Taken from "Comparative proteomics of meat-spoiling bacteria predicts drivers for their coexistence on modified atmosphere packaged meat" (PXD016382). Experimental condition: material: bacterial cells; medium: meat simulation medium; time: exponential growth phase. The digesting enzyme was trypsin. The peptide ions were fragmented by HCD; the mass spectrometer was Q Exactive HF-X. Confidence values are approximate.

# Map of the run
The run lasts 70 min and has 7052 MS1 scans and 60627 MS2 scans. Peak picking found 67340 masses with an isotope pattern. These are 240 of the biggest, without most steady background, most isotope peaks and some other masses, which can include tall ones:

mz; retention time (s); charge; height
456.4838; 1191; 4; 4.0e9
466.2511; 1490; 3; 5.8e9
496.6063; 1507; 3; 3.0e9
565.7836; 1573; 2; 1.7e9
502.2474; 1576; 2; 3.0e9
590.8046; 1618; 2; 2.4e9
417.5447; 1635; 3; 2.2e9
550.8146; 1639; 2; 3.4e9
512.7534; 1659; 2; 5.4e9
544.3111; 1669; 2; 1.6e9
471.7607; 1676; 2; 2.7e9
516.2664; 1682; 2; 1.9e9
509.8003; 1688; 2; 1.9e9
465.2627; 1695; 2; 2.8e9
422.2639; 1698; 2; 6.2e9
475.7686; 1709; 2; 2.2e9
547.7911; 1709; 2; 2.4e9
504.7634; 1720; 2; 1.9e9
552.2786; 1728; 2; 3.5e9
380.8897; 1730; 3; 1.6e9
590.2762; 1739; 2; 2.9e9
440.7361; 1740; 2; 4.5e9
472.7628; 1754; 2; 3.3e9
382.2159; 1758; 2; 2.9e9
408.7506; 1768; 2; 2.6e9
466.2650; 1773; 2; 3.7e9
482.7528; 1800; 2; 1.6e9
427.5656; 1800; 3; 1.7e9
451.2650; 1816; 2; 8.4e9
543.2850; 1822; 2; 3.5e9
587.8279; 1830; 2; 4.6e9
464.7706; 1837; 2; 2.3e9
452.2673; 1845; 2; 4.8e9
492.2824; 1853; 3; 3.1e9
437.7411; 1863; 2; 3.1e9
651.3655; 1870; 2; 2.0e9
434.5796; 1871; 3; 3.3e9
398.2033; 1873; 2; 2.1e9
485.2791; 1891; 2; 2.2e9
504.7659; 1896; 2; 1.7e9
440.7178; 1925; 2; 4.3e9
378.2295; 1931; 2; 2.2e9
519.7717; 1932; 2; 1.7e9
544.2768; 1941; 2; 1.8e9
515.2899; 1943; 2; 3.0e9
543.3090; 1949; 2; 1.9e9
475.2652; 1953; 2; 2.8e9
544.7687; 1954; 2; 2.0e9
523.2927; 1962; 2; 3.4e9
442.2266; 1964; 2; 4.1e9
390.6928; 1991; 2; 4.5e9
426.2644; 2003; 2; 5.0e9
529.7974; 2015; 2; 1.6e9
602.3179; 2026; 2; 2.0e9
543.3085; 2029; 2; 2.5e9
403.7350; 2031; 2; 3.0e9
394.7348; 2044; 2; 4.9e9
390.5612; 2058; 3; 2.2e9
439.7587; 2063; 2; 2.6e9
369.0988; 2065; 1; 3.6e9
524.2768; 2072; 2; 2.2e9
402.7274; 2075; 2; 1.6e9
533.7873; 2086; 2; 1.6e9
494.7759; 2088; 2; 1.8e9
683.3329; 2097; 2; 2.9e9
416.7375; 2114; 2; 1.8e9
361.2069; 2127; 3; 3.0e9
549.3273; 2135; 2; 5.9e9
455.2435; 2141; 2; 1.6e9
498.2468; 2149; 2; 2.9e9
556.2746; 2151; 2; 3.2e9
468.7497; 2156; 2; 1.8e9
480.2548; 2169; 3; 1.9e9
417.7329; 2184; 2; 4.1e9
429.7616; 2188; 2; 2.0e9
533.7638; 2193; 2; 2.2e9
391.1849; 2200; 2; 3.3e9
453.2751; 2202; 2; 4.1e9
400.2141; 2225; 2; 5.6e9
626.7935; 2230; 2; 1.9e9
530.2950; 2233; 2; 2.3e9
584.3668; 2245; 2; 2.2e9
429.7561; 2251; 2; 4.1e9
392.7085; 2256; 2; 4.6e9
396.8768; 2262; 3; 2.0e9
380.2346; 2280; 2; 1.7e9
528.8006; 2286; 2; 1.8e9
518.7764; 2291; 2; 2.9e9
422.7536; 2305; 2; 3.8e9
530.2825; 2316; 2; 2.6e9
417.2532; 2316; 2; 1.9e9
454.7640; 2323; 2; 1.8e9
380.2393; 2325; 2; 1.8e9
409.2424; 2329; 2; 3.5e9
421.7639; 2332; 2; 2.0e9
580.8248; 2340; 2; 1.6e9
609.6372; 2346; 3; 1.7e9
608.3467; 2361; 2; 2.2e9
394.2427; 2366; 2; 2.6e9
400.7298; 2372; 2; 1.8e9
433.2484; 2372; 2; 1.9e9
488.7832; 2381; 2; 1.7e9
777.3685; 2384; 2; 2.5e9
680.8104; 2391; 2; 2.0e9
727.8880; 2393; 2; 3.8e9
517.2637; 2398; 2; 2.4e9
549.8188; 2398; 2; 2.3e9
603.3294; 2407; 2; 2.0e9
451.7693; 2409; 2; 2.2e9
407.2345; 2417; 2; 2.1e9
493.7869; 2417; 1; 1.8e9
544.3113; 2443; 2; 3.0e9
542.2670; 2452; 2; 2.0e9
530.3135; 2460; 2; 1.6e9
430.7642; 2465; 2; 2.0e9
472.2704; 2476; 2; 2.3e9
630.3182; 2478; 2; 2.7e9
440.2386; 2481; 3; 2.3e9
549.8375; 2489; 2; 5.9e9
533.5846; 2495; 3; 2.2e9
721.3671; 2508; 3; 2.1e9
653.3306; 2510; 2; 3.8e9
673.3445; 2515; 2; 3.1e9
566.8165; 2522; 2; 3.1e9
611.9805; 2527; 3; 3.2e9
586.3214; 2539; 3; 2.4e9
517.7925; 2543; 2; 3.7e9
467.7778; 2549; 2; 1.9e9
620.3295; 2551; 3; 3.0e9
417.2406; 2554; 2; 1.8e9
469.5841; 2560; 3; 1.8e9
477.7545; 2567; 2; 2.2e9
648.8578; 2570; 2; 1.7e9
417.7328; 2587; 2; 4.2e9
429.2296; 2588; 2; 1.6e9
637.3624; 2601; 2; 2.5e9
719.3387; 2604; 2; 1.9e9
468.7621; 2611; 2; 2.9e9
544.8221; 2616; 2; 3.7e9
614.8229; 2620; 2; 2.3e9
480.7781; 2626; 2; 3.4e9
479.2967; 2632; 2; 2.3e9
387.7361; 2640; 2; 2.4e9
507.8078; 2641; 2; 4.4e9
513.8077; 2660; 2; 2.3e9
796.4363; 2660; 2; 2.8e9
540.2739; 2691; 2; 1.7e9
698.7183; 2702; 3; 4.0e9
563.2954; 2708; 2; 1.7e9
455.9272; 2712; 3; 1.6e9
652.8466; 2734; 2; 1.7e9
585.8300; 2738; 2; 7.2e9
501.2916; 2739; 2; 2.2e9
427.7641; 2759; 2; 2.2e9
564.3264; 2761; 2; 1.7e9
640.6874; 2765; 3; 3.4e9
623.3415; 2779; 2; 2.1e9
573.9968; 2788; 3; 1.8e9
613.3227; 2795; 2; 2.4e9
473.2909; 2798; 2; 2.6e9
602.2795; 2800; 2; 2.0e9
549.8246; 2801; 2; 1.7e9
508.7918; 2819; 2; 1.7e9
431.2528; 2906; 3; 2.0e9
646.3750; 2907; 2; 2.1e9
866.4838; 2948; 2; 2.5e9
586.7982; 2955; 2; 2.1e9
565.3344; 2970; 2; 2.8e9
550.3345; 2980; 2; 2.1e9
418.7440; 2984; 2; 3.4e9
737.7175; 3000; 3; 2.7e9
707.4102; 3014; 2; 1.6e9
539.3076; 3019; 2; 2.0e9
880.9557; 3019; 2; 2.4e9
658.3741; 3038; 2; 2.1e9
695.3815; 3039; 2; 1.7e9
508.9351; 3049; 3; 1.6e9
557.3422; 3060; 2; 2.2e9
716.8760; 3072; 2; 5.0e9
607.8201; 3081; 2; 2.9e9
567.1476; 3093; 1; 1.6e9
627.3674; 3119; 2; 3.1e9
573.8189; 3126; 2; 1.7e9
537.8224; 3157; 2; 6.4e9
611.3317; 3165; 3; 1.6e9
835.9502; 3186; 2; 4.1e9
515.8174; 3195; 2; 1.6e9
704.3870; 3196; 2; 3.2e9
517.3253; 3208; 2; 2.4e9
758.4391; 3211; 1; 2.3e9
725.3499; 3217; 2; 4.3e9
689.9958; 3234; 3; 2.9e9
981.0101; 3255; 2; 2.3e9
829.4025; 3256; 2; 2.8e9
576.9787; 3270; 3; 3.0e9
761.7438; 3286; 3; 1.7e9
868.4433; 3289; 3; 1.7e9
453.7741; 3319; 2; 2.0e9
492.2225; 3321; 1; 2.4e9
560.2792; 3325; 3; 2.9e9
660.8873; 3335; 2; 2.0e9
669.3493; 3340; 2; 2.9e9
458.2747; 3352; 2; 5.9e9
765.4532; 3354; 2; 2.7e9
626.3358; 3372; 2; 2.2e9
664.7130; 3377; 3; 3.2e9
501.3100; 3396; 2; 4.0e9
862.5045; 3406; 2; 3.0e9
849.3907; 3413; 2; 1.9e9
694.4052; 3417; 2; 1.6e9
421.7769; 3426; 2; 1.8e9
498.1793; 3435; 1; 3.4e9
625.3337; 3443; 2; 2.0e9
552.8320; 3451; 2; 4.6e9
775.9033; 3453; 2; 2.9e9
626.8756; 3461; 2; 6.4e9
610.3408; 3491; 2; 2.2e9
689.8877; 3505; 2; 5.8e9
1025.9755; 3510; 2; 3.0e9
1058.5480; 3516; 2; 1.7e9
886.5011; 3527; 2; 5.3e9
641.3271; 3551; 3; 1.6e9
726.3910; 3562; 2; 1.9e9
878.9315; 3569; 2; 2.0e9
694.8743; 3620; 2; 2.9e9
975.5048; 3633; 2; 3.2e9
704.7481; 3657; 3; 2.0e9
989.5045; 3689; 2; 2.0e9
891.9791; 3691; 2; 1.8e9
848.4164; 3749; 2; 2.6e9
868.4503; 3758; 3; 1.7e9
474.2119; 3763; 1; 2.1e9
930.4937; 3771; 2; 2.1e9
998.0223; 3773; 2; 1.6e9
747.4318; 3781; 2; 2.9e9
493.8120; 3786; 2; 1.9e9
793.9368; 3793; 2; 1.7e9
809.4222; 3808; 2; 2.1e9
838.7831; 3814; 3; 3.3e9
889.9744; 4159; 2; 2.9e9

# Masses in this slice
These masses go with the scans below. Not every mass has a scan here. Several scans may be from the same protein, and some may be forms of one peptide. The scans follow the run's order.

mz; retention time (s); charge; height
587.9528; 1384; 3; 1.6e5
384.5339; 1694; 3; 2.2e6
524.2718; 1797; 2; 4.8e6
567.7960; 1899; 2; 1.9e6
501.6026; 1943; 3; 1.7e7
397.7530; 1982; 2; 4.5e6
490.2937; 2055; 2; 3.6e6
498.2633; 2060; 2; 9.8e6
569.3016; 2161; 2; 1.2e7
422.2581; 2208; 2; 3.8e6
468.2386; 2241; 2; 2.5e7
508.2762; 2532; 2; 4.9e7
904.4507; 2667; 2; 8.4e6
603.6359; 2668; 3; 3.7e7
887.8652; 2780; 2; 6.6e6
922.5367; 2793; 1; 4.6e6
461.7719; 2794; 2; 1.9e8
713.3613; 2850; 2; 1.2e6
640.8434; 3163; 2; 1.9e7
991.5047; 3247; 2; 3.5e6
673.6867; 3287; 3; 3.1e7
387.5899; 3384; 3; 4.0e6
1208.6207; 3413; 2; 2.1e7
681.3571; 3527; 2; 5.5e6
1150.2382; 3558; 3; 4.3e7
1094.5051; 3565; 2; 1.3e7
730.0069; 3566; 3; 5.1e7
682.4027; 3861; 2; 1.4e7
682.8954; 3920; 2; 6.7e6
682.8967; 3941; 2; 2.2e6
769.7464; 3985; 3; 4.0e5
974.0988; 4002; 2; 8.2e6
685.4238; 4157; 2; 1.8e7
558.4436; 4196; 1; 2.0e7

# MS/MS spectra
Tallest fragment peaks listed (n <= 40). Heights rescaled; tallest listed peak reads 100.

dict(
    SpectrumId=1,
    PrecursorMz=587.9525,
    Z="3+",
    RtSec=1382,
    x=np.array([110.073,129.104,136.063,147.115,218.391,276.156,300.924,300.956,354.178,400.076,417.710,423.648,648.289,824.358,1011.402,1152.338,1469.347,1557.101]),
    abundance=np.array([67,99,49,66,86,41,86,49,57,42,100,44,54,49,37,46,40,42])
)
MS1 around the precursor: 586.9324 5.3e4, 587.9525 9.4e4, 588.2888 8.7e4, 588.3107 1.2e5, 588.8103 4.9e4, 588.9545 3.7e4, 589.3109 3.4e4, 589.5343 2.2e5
Candidate sequences: unidentified

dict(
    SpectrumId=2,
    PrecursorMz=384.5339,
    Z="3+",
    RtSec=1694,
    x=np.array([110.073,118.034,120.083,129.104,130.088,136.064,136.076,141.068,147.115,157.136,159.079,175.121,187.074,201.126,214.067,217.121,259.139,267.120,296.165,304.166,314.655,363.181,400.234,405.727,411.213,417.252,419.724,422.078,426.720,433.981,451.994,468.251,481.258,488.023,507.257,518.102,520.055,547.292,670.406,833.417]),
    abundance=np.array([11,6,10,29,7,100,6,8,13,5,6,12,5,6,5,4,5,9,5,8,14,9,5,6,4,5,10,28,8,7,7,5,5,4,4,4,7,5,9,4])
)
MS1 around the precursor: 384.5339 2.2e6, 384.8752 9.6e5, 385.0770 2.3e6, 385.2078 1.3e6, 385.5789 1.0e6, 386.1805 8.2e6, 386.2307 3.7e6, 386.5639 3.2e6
Candidate sequences: none found

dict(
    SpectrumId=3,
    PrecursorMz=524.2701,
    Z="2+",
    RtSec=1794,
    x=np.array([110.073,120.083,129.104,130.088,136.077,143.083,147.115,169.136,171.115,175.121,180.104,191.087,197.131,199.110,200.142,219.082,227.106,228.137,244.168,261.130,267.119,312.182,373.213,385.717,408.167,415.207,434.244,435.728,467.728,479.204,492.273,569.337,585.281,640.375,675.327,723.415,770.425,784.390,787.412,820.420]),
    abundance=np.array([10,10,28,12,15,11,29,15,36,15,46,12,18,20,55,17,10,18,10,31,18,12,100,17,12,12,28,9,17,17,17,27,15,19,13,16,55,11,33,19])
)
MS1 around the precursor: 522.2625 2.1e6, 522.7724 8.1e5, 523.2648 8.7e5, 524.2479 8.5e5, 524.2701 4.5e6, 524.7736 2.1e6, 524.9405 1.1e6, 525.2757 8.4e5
Candidate sequences:
1) LM(ox)M(ox)APVPEK	0.99
Peak assignments:
129.104  y1-H2O
130.088  y1-NH3
147.115  y1
197.131  b2-CH4SO
261.130  b2
373.213  y3
408.167  b3
415.207  b4-CH4SO
435.728  y8-CH4SO^2
467.728  y8^2
479.204  b4
492.273  p-CH4SO^2
569.337  y5
640.375  y6
675.327  b6
723.415  y7-CH4SO
787.412  y7

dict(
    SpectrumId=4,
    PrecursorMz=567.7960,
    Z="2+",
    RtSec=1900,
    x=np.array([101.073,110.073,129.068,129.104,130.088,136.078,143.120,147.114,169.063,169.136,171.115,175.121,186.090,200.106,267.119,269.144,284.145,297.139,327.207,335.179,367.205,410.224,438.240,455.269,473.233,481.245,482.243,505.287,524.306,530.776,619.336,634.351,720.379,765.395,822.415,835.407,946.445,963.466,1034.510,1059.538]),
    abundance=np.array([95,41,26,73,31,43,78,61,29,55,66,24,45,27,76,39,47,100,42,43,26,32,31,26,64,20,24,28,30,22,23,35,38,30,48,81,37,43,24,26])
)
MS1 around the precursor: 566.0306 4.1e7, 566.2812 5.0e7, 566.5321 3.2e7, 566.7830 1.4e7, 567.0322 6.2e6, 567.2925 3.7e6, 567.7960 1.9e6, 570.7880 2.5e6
Candidate sequences:
1) VAQDTNGLGMK isolated at M+1	0.99
Peak assignments:
101.073  immonium Q
129.104  y1-H2O
130.088  y1-NH3
143.120  a2
147.114  y1
171.115  b2
335.179  y3
473.233  y9-H2O^2
482.243  y9^2
505.287  y5
619.336  y6
720.379  y7
835.407  y8
946.445  y9-NH3
963.466  y9
1034.510  y10

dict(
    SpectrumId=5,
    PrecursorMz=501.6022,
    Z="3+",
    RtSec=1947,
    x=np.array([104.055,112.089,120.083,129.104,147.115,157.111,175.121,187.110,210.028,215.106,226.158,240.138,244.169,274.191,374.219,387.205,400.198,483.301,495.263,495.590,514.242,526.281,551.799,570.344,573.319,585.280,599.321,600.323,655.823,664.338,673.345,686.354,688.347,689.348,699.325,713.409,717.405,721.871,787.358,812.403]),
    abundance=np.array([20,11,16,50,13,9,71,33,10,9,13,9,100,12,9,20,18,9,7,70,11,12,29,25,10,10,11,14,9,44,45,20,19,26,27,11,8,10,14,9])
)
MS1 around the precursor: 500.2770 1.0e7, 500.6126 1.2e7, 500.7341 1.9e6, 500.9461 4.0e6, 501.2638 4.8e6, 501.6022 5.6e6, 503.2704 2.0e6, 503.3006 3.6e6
Candidate sequences:
1) RQDGGANLFRPDR isolated at M+1	0.99
Peak assignments:
112.089  immonium R-NH3
120.083  immonium F
157.111  y1-H2O
175.121  y1
387.205  y3
400.198  b3
495.263  p-H2O^3
495.590  p-NH3^3
514.242  b5
526.281  y4-NH3
551.799  y10^2
585.280  b6
655.823  b12-NH3^2
664.338  b12^2
673.345  y12^2
699.325  b7
812.403  b8

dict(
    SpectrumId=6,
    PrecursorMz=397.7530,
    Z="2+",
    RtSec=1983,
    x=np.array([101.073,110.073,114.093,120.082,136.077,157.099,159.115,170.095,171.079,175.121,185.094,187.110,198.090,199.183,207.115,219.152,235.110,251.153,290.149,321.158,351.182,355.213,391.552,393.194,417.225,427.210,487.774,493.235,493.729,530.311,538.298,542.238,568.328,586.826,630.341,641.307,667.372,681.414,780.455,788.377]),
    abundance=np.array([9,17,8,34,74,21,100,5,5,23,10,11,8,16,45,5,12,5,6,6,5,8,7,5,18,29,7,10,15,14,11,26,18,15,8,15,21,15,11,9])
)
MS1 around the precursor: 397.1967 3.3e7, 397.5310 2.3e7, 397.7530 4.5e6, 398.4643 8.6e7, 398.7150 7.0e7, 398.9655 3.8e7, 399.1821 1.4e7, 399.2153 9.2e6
Candidate sequences:
1) IINVAHK	0.90
Peak assignments:
110.073  immonium H
199.183  a2
355.213  y3
568.328  y5
681.414  y6

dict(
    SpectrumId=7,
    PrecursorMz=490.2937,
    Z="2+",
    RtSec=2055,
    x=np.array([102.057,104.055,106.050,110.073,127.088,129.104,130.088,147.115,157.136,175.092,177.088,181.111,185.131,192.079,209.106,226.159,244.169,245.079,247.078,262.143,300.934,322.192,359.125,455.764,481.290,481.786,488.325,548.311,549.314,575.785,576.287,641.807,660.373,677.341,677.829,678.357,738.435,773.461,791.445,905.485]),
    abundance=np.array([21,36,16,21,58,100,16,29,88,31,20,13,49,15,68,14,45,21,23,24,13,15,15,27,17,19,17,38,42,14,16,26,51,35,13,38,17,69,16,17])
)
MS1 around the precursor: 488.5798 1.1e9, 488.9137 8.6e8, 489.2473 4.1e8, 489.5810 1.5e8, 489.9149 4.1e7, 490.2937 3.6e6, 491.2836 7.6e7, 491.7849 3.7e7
Candidate sequences:
1) QIAEHILR	0.60
2) other	0.40
Peak assignments:
110.073  immonium H
481.290  p-H2O^2
738.435  y6

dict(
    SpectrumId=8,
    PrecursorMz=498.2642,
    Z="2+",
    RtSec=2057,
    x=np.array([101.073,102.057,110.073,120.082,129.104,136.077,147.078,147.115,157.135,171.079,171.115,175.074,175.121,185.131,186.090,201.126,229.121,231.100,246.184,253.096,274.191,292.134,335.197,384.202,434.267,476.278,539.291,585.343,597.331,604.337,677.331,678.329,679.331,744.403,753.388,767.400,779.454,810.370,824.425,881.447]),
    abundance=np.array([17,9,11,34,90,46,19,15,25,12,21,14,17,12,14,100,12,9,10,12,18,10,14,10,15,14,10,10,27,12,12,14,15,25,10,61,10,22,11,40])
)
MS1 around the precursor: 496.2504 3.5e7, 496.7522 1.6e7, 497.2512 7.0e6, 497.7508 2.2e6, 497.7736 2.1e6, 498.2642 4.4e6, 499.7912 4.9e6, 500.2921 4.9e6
Candidate sequences:
1) DIYQTEVK	0.98
Peak assignments:
101.073  immonium Q
102.057  immonium E
129.104  y1-H2O
136.077  immonium Y
147.115  y1
201.126  a2
229.121  b2
246.184  y2
384.202  y6^2
476.278  y4
604.337  y5
767.400  y6
Probably co-isolated: IGADVTQYK, 2+, precursor 497.77. Ions: b2 171.115, y4 539.291, y6 753.388, y7 824.425, y8 881.447

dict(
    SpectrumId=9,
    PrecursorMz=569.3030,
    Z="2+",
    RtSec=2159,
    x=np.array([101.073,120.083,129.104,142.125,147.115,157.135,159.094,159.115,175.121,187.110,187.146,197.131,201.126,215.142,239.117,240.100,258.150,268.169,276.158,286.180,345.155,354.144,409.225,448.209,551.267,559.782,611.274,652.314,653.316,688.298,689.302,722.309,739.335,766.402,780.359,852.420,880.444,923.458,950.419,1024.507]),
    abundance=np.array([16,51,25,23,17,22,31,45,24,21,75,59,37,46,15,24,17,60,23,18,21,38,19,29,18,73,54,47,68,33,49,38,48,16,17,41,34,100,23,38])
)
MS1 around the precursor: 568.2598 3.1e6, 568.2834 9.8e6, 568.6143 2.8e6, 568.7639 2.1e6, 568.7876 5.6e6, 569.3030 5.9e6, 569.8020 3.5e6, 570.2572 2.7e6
Candidate sequences:
1) LTAIQYGDEK	0.99
Peak assignments:
101.073  immonium Q
129.104  y1-H2O
147.115  y1
187.146  a2
197.131  b2-H2O
215.142  b2
258.150  y2-H2O
268.169  b3-H2O
276.158  y2
286.180  b3
448.209  y4
611.274  y5
722.309  y6-NH3
739.335  y6
852.420  y7
923.458  y8
1024.507  y9

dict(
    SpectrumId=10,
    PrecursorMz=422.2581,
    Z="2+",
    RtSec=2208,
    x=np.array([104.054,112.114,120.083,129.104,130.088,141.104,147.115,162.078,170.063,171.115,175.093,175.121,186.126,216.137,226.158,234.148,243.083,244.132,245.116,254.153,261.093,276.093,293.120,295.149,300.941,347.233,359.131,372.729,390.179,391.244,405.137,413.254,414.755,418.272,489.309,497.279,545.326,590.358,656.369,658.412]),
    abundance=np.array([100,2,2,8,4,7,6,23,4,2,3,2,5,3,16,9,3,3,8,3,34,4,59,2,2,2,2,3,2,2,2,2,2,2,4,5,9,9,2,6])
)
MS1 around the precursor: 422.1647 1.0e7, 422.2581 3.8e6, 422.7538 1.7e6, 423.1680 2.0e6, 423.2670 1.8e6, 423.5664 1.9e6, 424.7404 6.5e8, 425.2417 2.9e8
Candidate sequences:
1) LSQPAISK	0.75
2) other	0.25
Peak assignments:
129.104  y1-H2O
130.088  y1-NH3
147.115  y1
216.137  y2-H2O
234.148  y2
347.233  y3
413.254  p-H2O^2
418.272  y4
497.279  b5

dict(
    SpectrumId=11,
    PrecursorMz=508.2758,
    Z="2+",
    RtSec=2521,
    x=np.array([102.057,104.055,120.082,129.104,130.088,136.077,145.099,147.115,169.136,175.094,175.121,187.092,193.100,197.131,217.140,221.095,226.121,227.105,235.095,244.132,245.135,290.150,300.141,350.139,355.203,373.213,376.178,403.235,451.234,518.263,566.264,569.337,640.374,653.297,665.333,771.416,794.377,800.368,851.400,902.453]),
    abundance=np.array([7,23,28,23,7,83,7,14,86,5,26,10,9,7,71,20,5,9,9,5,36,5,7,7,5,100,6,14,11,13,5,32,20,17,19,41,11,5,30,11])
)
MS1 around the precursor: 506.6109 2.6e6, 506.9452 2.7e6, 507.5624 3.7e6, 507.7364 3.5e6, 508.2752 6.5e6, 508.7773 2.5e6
Relative to scan 3, this peptide measures about 31.99 Da lighter. The peaks in common include scan 3's y1, y3, y5 and y6. Shifted by that mass: scan 3's b3 to 376.178.
Candidate sequences:
1) LMMAPVPEK	0.99
Peak assignments:
102.057  immonium E
104.055  immonium M
129.104  y1-H2O
130.088  y1-NH3
147.115  y1
169.136  internal PV-CO
197.131  internal PV
217.140  a2
227.105  internal PE
245.135  b2
300.141  internal MAP
355.203  y3-H2O
373.213  y3
376.178  b3
569.337  y5
640.374  y6
771.416  y7
902.453  y8
Probably co-isolated: YGEFDIDR, 2+, precursor 507.74. Ions: y1 175.121, b2 221.095, y2 290.150, b3 350.139, y3 403.235, y4 518.263, y5 665.333, y6 794.377, y7 851.400

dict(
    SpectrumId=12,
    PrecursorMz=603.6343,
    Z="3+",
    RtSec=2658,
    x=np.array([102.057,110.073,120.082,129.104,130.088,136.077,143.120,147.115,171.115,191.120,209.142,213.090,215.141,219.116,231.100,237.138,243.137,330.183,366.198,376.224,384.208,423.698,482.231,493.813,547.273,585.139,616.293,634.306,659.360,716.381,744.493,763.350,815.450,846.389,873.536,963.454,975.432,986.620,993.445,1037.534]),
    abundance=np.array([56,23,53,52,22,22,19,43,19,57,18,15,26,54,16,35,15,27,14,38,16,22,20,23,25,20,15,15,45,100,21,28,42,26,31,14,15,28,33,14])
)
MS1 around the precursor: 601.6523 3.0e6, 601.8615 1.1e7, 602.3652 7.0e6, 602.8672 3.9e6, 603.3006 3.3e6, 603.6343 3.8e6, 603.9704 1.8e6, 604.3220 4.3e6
Candidate sequences:
1) HVFYSETEVGPWTQK isolated at M+1	0.99
Peak assignments:
102.057  immonium E
110.073  immonium H
120.082  immonium F
129.104  y1-H2O
130.088  y1-NH3
136.077  immonium Y
147.115  y1
209.142  a2
213.090  internal ET-H2O
231.100  internal ET
237.138  b2
330.183  y5^2
366.198  b3-H2O
376.224  y3
384.208  b3
423.698  b7-H2O^2
547.273  b4
616.293  b5-H2O
634.306  b5
659.360  y5
716.381  y6
763.350  b6
815.450  y7
846.389  b7-H2O
975.432  b8-H2O
993.445  b8

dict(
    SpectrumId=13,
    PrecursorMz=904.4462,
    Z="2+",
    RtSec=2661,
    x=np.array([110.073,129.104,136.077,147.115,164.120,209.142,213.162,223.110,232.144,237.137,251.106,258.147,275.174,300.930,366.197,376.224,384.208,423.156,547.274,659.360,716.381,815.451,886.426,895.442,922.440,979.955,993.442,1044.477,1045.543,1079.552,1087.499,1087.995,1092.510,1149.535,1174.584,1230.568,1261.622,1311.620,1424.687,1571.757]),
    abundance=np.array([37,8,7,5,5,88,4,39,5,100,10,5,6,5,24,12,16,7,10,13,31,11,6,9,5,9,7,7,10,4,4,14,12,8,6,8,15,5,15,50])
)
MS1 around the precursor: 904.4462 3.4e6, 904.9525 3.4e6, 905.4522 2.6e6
Candidate sequences:
1) HVFYSETEVGPWTQK	0.99
Peak assignments:
110.073  immonium H
129.104  y1-H2O
136.077  immonium Y
147.115  y1
209.142  a2
223.110  internal YS-CO
237.137  b2
251.106  internal YS
258.147  y2-NH3
275.174  y2
366.197  b3-H2O
376.224  y3
384.208  b3
547.274  b4
659.360  y5
716.381  y6
815.451  y7
895.442  p-H2O^2
993.442  b8
1045.543  y9
1092.510  b9
1149.535  b10
1174.584  y10
1261.622  y11
1424.687  y12
1571.757  y13

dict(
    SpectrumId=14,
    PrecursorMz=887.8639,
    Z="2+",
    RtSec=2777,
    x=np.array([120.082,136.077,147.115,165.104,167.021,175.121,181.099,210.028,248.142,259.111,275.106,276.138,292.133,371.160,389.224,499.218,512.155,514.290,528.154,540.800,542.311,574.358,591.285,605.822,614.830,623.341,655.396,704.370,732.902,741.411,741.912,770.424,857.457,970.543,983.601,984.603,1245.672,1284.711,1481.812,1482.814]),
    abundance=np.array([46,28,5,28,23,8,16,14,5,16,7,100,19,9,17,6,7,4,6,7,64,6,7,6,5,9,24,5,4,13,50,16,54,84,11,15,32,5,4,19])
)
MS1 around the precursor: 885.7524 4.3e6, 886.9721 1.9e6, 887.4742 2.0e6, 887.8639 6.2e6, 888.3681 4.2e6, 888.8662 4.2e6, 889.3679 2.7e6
Candidate sequences: no peptide assigned

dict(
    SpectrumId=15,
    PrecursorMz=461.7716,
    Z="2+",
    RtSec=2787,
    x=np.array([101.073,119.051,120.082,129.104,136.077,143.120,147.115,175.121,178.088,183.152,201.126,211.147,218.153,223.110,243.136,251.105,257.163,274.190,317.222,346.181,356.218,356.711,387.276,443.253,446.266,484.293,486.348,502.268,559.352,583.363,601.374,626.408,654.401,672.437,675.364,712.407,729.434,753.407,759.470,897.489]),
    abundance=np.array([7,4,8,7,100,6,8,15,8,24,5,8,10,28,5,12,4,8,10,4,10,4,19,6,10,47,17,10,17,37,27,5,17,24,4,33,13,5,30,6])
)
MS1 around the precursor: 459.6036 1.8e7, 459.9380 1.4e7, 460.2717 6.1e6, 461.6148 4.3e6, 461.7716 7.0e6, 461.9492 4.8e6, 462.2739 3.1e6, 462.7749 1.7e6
Candidate sequences:
1) YSLLEVAK	0.99
Peak assignments:
129.104  y1-H2O
136.077  immonium Y
147.115  y1
201.126  y2-NH3
218.153  y2
223.110  a2
243.136  internal LE
251.105  b2
317.222  y3
346.181  b3-H2O
443.253  internal SLLE
446.266  y4
559.352  y5
672.437  y6
759.470  y7

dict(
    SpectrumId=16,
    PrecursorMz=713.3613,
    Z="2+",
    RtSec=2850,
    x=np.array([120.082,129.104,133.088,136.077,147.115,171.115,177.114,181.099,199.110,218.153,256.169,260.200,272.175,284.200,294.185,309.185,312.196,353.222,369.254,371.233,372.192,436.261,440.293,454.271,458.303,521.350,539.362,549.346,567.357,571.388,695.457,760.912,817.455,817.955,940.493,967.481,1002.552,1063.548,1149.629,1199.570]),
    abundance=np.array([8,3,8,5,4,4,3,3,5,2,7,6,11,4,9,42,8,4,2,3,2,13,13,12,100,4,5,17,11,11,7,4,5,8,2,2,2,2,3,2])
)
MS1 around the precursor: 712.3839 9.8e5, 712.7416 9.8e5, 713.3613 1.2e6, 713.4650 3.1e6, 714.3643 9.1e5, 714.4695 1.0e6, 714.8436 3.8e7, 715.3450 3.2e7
Candidate sequences:
1) AAGYSDVVYLDPR	0.35
2) other	0.65
Peak assignments:
136.077  immonium Y
272.175  y2
1063.548  y9

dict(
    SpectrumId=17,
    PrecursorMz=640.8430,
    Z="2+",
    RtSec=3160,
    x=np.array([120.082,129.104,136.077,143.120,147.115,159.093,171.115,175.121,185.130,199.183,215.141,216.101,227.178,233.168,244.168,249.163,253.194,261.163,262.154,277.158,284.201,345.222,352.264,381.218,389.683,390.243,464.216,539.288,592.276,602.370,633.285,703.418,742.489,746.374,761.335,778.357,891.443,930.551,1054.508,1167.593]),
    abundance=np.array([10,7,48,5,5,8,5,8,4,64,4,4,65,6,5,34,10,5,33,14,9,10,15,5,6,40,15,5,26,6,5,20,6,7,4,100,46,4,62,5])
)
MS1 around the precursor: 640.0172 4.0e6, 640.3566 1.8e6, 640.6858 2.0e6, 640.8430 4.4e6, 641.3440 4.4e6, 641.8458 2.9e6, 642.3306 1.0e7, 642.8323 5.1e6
Candidate sequences:
1) LLYIWQSDSR	0.99
Peak assignments:
136.077  immonium Y
159.093  immonium W
175.121  y1
199.183  a2
216.101  internal QS
227.178  b2
249.163  internal LY-CO
262.154  y2
277.158  internal LY
389.683  y6^2
390.243  b3
464.216  y4
592.276  y5
761.335  y6-NH3
778.357  y6
891.443  y7
1054.508  y8
1167.593  y9

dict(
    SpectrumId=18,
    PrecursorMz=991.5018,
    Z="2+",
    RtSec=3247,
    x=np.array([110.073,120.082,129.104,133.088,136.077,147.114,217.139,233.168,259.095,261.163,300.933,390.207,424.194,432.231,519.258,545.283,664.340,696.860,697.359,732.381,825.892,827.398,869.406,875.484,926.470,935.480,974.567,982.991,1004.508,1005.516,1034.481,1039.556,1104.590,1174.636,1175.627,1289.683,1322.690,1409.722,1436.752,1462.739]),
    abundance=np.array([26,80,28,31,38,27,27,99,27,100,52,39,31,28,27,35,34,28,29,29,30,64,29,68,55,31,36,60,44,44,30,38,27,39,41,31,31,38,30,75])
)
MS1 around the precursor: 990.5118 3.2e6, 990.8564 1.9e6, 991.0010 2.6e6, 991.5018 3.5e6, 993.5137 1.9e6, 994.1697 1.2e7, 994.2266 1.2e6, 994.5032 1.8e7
Candidate sequences:
1) LFEEPYYIVYSQSNTK isolated at M+1	0.90
Peak assignments:
120.082  immonium F
129.104  y1-H2O
136.077  immonium Y
147.114  y1
233.168  a2
261.163  b2
390.207  b3
424.194  internal PYY
664.340  y6
827.398  y7
926.470  y8
1039.556  y9
1462.739  y12

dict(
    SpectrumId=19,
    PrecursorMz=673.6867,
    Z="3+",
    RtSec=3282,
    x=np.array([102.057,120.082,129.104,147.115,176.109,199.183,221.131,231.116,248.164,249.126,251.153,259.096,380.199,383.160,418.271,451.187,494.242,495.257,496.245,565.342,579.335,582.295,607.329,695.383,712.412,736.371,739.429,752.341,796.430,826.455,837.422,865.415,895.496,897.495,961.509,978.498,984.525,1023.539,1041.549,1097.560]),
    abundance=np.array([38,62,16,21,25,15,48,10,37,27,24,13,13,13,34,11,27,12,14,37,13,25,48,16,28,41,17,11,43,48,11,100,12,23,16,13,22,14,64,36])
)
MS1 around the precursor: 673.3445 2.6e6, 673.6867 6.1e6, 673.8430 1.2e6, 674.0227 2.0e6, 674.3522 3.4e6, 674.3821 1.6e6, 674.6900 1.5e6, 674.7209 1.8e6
Candidate sequences:
1) LHENIEELGSANFFGITK	0.99
Peak assignments:
102.057  immonium E
120.082  immonium F
129.104  y1-H2O
147.115  y1
248.164  y2
251.153  b2
259.096  internal EE
380.199  b3
418.271  y4
494.242  b4
565.342  y5
579.335  a5
607.329  b5
695.383  y6-NH3
712.412  y6
736.371  b6
826.455  y7
837.422  a7
865.415  b7
897.495  y8
978.498  b8
984.525  y9
1023.539  y10-H2O
1041.549  y10
Probably co-isolated: FTSDVTLSYQGK, 2+, precursor 673.34. Ions: b2 249.126, b4 451.187, y5 582.295, y7 796.430, y8 895.496, y10 1097.560

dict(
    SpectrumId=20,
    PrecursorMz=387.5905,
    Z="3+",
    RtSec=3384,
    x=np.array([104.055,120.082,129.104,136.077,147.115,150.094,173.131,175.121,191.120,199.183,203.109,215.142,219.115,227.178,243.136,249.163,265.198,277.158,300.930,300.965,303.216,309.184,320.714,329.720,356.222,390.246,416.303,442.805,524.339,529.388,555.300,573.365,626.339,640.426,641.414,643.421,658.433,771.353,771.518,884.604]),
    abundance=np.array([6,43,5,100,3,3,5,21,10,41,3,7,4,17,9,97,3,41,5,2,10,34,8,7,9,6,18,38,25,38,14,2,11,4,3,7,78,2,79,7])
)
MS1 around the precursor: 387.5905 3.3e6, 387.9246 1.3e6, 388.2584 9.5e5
Candidate sequences:
1) IYLLELIKR	0.99
Peak assignments:
136.077  immonium Y
175.121  y1
199.183  internal LL-CO
215.142  internal LE-CO
227.178  internal LL
243.136  internal LE
249.163  a2
265.198  y4^2
277.158  b2
303.216  y2
320.714  y5-H2O^2
329.720  y5^2
356.222  internal LLE
390.246  b3
416.303  y3
442.805  y7^2
524.339  y8^2
529.388  y4
640.426  y5-H2O
658.433  y5
771.518  y6
884.604  y7

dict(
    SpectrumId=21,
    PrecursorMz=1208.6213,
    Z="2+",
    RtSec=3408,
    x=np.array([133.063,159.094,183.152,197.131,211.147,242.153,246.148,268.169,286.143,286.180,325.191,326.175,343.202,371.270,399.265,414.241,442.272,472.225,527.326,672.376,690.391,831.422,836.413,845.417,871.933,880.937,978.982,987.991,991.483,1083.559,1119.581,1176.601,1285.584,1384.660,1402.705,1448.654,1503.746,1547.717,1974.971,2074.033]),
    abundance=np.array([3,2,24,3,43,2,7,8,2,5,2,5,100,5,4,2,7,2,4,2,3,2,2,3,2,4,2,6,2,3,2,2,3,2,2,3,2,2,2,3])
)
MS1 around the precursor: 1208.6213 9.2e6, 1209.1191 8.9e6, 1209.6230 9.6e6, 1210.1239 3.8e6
Candidate sequences:
1) LTAIQYGDEKGPETWAVDVPLN	0.99
Peak assignments:
133.063  y1
159.094  immonium W
183.152  internal PL-CO
197.131  b2-H2O
211.147  internal PL
242.153  internal IQ
246.148  y2
268.169  b3-H2O
286.143  internal AVD
286.180  b3
325.191  y3-H2O
326.175  y3-NH3
343.202  y3
371.270  a4
399.265  b4
414.241  internal TAIQ
442.272  y4
472.225  internal WAVD
527.326  b5
672.376  b6-H2O
690.391  b6
836.413  b15-H2O^2
845.417  b15^2
871.933  b16-H2O^2
880.937  b16^2
978.982  b18-H2O^2
987.991  b18^2
991.483  b9
1119.581  b10
1176.601  b11
1402.705  b13
1503.746  b14
1974.971  b18
2074.033  b19

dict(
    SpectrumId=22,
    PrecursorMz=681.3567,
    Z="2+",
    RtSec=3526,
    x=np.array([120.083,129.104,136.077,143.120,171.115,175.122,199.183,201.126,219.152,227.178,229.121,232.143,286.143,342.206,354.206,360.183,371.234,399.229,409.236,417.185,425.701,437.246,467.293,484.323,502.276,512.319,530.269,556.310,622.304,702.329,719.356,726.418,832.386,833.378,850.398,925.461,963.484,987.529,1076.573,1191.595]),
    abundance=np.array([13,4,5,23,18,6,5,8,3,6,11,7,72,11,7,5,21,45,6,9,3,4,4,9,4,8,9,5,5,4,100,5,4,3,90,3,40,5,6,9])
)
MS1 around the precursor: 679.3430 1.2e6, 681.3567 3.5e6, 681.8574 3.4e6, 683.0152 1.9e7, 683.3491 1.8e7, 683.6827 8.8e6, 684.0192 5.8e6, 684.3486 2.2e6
Candidate sequences:
1) GIDLIMPFNEGR	0.99
Peak assignments:
120.083  immonium F
143.120  a2
171.115  b2
175.122  y1
199.183  internal LI-CO
201.126  internal ID-CO
227.178  internal LI
229.121  internal ID
232.143  y2
286.143  b3
342.206  internal IDL
360.183  y6^2
371.234  a4
399.229  b4
417.185  y7-NH3^2
425.701  y7^2
512.319  b5
530.269  y9-NH3^2
622.304  y5
702.329  y6-NH3
719.356  y6
832.386  y7-H2O
833.378  y7-NH3
850.398  y7
963.484  y8
1076.573  y9
1191.595  y10

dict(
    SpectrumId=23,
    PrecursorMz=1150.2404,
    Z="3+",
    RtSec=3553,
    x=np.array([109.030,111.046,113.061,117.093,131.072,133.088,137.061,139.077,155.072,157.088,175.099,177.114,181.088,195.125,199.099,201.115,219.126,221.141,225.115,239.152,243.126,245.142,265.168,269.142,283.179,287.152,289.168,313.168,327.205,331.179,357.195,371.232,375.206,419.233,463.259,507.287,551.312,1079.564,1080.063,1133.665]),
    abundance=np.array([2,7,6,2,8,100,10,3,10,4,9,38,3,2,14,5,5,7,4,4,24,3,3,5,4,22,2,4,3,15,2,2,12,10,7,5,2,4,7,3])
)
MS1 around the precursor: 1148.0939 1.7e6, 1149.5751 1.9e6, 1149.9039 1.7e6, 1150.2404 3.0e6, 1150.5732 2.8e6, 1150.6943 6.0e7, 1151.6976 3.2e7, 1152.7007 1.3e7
Candidate sequences:
1) WSEGGLETDSNIPVNEAATGLHYGQNIFEGLK isolated at M+2	0.30
2) other	0.70
Peak assignments:
1079.564  y20^2
1080.063  y20^2 13C

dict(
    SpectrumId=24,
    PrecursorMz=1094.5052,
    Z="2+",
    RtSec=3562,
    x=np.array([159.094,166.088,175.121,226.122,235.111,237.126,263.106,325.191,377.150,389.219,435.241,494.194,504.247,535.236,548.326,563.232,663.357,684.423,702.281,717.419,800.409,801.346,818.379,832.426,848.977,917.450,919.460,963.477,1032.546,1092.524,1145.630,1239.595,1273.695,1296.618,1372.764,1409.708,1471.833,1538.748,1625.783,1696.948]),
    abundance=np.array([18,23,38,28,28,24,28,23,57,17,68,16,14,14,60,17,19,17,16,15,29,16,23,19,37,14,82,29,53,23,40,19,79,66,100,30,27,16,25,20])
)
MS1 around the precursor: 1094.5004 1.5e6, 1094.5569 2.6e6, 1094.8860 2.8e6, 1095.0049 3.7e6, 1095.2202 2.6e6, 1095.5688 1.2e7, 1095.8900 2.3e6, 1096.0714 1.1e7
Candidate sequences:
1) DFNWSELGFEYHDLPYR	0.99
Peak assignments:
159.094  immonium W
175.121  y1
235.111  a2
263.106  b2
377.150  b3
435.241  y3
535.236  a4
548.326  y4
563.232  b4
663.357  y5
800.409  y6
963.477  y7
1092.524  y8
1239.595  y9
1296.618  y10
1409.708  y11
1538.748  y12
1625.783  y13

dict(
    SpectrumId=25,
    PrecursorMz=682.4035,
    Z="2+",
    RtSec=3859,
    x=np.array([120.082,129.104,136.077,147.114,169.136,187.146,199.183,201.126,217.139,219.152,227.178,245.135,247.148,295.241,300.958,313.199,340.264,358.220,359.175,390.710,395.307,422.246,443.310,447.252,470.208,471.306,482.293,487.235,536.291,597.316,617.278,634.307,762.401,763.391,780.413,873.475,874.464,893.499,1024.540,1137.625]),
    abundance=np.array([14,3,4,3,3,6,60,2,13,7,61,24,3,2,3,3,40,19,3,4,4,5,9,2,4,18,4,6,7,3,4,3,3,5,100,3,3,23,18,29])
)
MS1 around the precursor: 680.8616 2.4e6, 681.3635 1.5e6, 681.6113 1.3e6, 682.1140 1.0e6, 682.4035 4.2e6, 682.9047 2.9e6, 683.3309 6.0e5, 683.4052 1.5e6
Candidate sequences:
1) IILMIPFNGAFK	0.99
Peak assignments:
120.082  immonium F
129.104  y1-H2O
147.114  y1
199.183  a2
217.139  internal LM-CO
227.178  b2
245.135  internal LM
340.264  b3
358.220  internal ILM
359.175  internal PFN
390.710  y7^2
422.246  y4
443.310  a4
447.252  y8^2
471.306  b4
487.235  internal PFNGA
536.291  y5
634.307  internal PFNGAF
763.391  y7-NH3
780.413  y7
893.499  y8
1024.540  y9
1137.625  y10

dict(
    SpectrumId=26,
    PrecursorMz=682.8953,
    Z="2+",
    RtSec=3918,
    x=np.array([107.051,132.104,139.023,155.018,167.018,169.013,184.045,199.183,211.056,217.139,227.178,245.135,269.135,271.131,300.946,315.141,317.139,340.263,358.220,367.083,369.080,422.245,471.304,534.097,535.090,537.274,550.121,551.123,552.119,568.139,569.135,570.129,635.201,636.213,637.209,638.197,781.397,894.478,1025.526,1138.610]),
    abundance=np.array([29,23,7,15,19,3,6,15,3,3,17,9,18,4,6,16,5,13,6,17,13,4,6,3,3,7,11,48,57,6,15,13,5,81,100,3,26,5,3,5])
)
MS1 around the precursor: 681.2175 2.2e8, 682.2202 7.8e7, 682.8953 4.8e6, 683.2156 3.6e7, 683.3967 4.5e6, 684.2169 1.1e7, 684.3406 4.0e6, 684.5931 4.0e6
Against scan 25, the neutral mass is about 0.98 Da heavier. Shared peaks include scan 25's b2, b3, b4 and y4. Shifted by that mass: that scan's y5 to 537.274, y7 to 781.397, y8 to 894.478, y9 to 1025.526, y10 to 1138.610.
Candidate sequences:
1) IILMIPFN(deam)GAFK	0.98
Peak assignments:
199.183  a2
227.178  b2
340.263  b3
422.245  y4
471.304  b4
537.274  y5
781.397  y7
894.478  y8
1025.526  y9
1138.610  y10

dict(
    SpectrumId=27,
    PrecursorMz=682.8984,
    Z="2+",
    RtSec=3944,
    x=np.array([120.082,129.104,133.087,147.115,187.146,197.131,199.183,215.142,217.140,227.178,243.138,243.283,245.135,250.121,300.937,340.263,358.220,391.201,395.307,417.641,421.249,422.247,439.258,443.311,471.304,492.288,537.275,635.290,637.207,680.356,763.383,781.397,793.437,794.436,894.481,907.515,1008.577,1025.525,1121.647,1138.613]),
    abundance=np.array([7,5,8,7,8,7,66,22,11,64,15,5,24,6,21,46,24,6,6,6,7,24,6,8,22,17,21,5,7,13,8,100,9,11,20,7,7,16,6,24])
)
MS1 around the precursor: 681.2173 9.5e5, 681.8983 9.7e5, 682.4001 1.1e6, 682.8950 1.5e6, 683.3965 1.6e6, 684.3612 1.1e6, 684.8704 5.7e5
The same precursor as scan 26 and at about the same time. Shared peaks include scan 26's b3, b4, y4, y5, y7, y8, y9 and y10.
Candidate sequences:
1) IILMIPFN(deam)GAFK	0.99
Peak assignments:
120.082  immonium F
129.104  y1-H2O
147.115  y1
199.183  a2
217.140  internal LM-CO
227.178  b2
245.135  internal LM
340.263  b3
358.220  internal ILM
391.201  y7^2
422.247  y4
443.311  a4
471.304  b4
537.275  y5
635.290  internal PFN(deam)GAF
781.397  y7
894.481  y8
1025.525  y9
1138.613  y10

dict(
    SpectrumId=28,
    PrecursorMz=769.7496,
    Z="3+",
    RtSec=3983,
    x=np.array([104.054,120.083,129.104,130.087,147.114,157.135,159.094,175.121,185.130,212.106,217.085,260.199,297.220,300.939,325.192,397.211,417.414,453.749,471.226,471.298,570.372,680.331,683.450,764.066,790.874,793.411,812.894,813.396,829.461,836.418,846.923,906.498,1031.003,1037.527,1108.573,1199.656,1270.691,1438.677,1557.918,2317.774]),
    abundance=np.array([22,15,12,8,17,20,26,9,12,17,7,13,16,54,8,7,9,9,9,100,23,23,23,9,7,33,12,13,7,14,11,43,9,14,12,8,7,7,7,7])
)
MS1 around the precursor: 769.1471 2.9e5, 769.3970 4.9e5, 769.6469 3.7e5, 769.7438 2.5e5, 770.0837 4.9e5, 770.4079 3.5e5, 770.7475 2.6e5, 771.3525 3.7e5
Candidate sequences:
1) RFDNFIIMATDNWIVPNLK	0.99
Peak assignments:
104.054  immonium M
120.083  immonium F
129.104  y1-H2O
130.087  y1-NH3
147.114  y1
159.094  immonium W
212.106  internal PN
217.085  internal TD
260.199  y2
325.192  internal PNL
397.211  b6^2
453.749  b7^2
471.298  y4
570.372  y5
680.331  b5
683.450  y6
764.066  p-NH3^3
793.411  b6
812.894  b13^2
813.396  b13^2 13C
906.498  b7
1037.527  b8
1108.573  b9
1199.656  y10
1270.691  y11
1438.677  b12

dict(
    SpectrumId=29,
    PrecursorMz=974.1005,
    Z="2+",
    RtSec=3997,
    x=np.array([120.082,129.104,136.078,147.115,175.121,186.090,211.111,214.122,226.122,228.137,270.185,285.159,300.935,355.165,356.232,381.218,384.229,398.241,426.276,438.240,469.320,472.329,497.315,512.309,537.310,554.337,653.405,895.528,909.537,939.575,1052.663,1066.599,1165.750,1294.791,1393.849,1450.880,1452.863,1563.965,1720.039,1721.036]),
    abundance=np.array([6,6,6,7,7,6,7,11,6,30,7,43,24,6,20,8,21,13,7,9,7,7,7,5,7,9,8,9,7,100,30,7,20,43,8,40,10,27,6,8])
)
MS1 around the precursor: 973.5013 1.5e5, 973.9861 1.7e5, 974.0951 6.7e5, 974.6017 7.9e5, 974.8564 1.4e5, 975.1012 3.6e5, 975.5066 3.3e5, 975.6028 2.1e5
Candidate sequences:
1) VQGVLGVELLPQEIALIR	0.99
Peak assignments:
175.121  y1
186.090  internal QG
211.111  b2-NH3
226.122  internal PQ
228.137  b2
270.185  internal GVL
285.159  b3
355.165  internal PQE
356.232  a4
384.229  b4
469.320  a5
472.329  y4
497.315  b5
537.310  b6-NH3
554.337  b6
653.405  b7
895.528  b9
939.575  y8
1052.663  y9
1165.750  y10
1294.791  y11
1393.849  y12
1450.880  y13
1563.965  y14

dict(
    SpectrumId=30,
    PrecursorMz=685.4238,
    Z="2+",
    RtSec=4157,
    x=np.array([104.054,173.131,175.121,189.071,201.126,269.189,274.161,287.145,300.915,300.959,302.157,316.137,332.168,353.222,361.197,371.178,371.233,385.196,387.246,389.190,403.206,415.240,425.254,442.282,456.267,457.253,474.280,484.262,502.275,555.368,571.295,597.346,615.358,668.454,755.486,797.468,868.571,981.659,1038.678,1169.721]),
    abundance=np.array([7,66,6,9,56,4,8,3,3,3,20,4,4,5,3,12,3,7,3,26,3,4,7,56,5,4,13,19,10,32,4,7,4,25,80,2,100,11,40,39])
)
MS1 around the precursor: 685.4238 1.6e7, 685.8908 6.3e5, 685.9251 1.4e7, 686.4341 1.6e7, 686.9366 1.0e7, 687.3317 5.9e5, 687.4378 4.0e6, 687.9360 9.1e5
Candidate sequences:
1) TVMGILSLLPGLR	0.99
Peak assignments:
104.054  immonium M
173.131  a2
175.121  y1
189.071  internal MG
201.126  b2
302.157  internal MGI
332.168  b3
361.197  a4
371.178  b4-H2O
371.233  internal GILS
389.190  b4
415.240  internal MGIL
425.254  y4-NH3
442.282  y4
474.280  a5
484.262  b5-H2O
502.275  b5
555.368  y5
597.346  b6-H2O
615.358  b6
668.454  y6
755.486  y7
797.468  b8-H2O
868.571  y8
981.659  y9
1038.678  y10
1169.721  y11

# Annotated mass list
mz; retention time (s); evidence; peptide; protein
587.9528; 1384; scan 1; unknown; -
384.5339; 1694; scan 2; unknown; -
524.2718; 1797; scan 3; LM(ox)M(ox)APVPEK; Branched-chain-amino-acid aminotransferase (A0ABS7V4S2)
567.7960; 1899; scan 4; VAQDTNGLGMK isolated at M+1; LysR family transcriptional regulator (A0A9Q3SY51)
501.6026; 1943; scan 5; RQDGGANLFRPDR isolated at M+1; Branched-chain-amino-acid aminotransferase (A0ABS7V4S2)
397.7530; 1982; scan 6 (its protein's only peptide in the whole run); IINVAHK; Type 1 glutamine amidotransferase-like domain-containing protein (A0ABS7V5L0) (rests on one peptide)
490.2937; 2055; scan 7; QIAEHILR (uncertain); Lysophospholipase (A0AB35G1B5), if the peptide is right
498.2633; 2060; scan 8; DIYQTEVK; Lysophospholipase (A0AB35G1B5)
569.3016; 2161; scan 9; LTAIQYGDEK; Branched-chain-amino-acid aminotransferase (A0ABS7V4S2)
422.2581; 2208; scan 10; LSQPAISK (uncertain); LysR family transcriptional regulator (A0A9Q3SY51), if the peptide is right
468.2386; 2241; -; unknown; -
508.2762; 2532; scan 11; LMMAPVPEK; Branched-chain-amino-acid aminotransferase (A0ABS7V4S2)
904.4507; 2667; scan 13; HVFYSETEVGPWTQK; Branched-chain-amino-acid aminotransferase (A0ABS7V4S2)
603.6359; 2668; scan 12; HVFYSETEVGPWTQK isolated at M+1; Branched-chain-amino-acid aminotransferase (A0ABS7V4S2)
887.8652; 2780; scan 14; unknown; -
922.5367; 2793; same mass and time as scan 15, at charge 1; YSLLEVAK; Branched-chain-amino-acid aminotransferase (A0ABS7V4S2)
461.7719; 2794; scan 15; YSLLEVAK; Branched-chain-amino-acid aminotransferase (A0ABS7V4S2)
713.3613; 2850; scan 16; AAGYSDVVYLDPR (only a guess); Branched-chain-amino-acid aminotransferase (A0ABS7V4S2), if the peptide is right
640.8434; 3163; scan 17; LLYIWQSDSR; Riboflavin biosynthesis protein RibT (A0AB35G0T4)
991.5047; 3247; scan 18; LFEEPYYIVYSQSNTK isolated at M+1; LysR family transcriptional regulator (A0A9Q3SY51)
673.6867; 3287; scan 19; LHENIEELGSANFFGITK; Branched-chain-amino-acid aminotransferase (A0ABS7V4S2)
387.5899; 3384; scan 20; IYLLELIKR; Lysophospholipase (A0AB35G1B5)
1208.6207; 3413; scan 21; LTAIQYGDEKGPETWAVDVPLN; Branched-chain-amino-acid aminotransferase (A0ABS7V4S2)
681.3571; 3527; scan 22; GIDLIMPFNEGR; LysR family transcriptional regulator (A0A9Q3SY51)
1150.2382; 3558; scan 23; WSEGGLETDSNIPVNEAATGLHYGQNIFEGLK isolated at M+2 (only a guess); Branched-chain-amino-acid aminotransferase (A0ABS7V4S2), if the peptide is right
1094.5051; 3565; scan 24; DFNWSELGFEYHDLPYR; Branched-chain-amino-acid aminotransferase (A0ABS7V4S2)
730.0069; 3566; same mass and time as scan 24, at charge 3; DFNWSELGFEYHDLPYR; Branched-chain-amino-acid aminotransferase (A0ABS7V4S2)
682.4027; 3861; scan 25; IILMIPFNGAFK; Lysophospholipase (A0AB35G1B5)
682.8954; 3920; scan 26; IILMIPFN(deam)GAFK; Lysophospholipase (A0AB35G1B5)
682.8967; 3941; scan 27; IILMIPFN(deam)GAFK; Lysophospholipase (A0AB35G1B5)
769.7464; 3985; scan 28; RFDNFIIMATDNWIVPNLK; Lysophospholipase (A0AB35G1B5)
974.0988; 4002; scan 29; VQGVLGVELLPQEIALIR; Riboflavin biosynthesis protein RibT (A0AB35G0T4)
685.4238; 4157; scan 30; TVMGILSLLPGLR; Riboflavin biosynthesis protein RibT (A0AB35G0T4)
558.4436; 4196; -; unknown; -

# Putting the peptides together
- Scans 3, 5, 9, 11, 12, 13, 15, 19, 21 and 24: 8 peptides of Branched-chain-amino-acid aminotransferase (KIJ07_06400, A0ABS7V4S2). These scans cover residues 10-26, 71-83, 95-103, 219-236, 255-262, 306-320 and 325-346 of its 346 residues. Scans 16 and 23 may belong here too.
- Scans 4, 18 and 22: 3 peptides of LysR family transcriptional regulator (KIJ12_04020, A0A9Q3SY51). These scans cover residues 131-142, 165-180 and 258-268 of its 296 residues. Scan 10 may belong here too.
- Scans 8, 20, 25, 26, 27 and 28: 4 peptides of Lysophospholipase (KII88_07460, A0AB35G1B5). These scans cover residues 226-234 and 240-278 of its 297 residues. Scan 7 may belong here too.
- Scans 17, 29 and 30: 3 peptides of Riboflavin biosynthesis protein RibT (KII88_07660, A0AB35G0T4). These scans cover residues 12-24 and 43-70 of its 122 residues.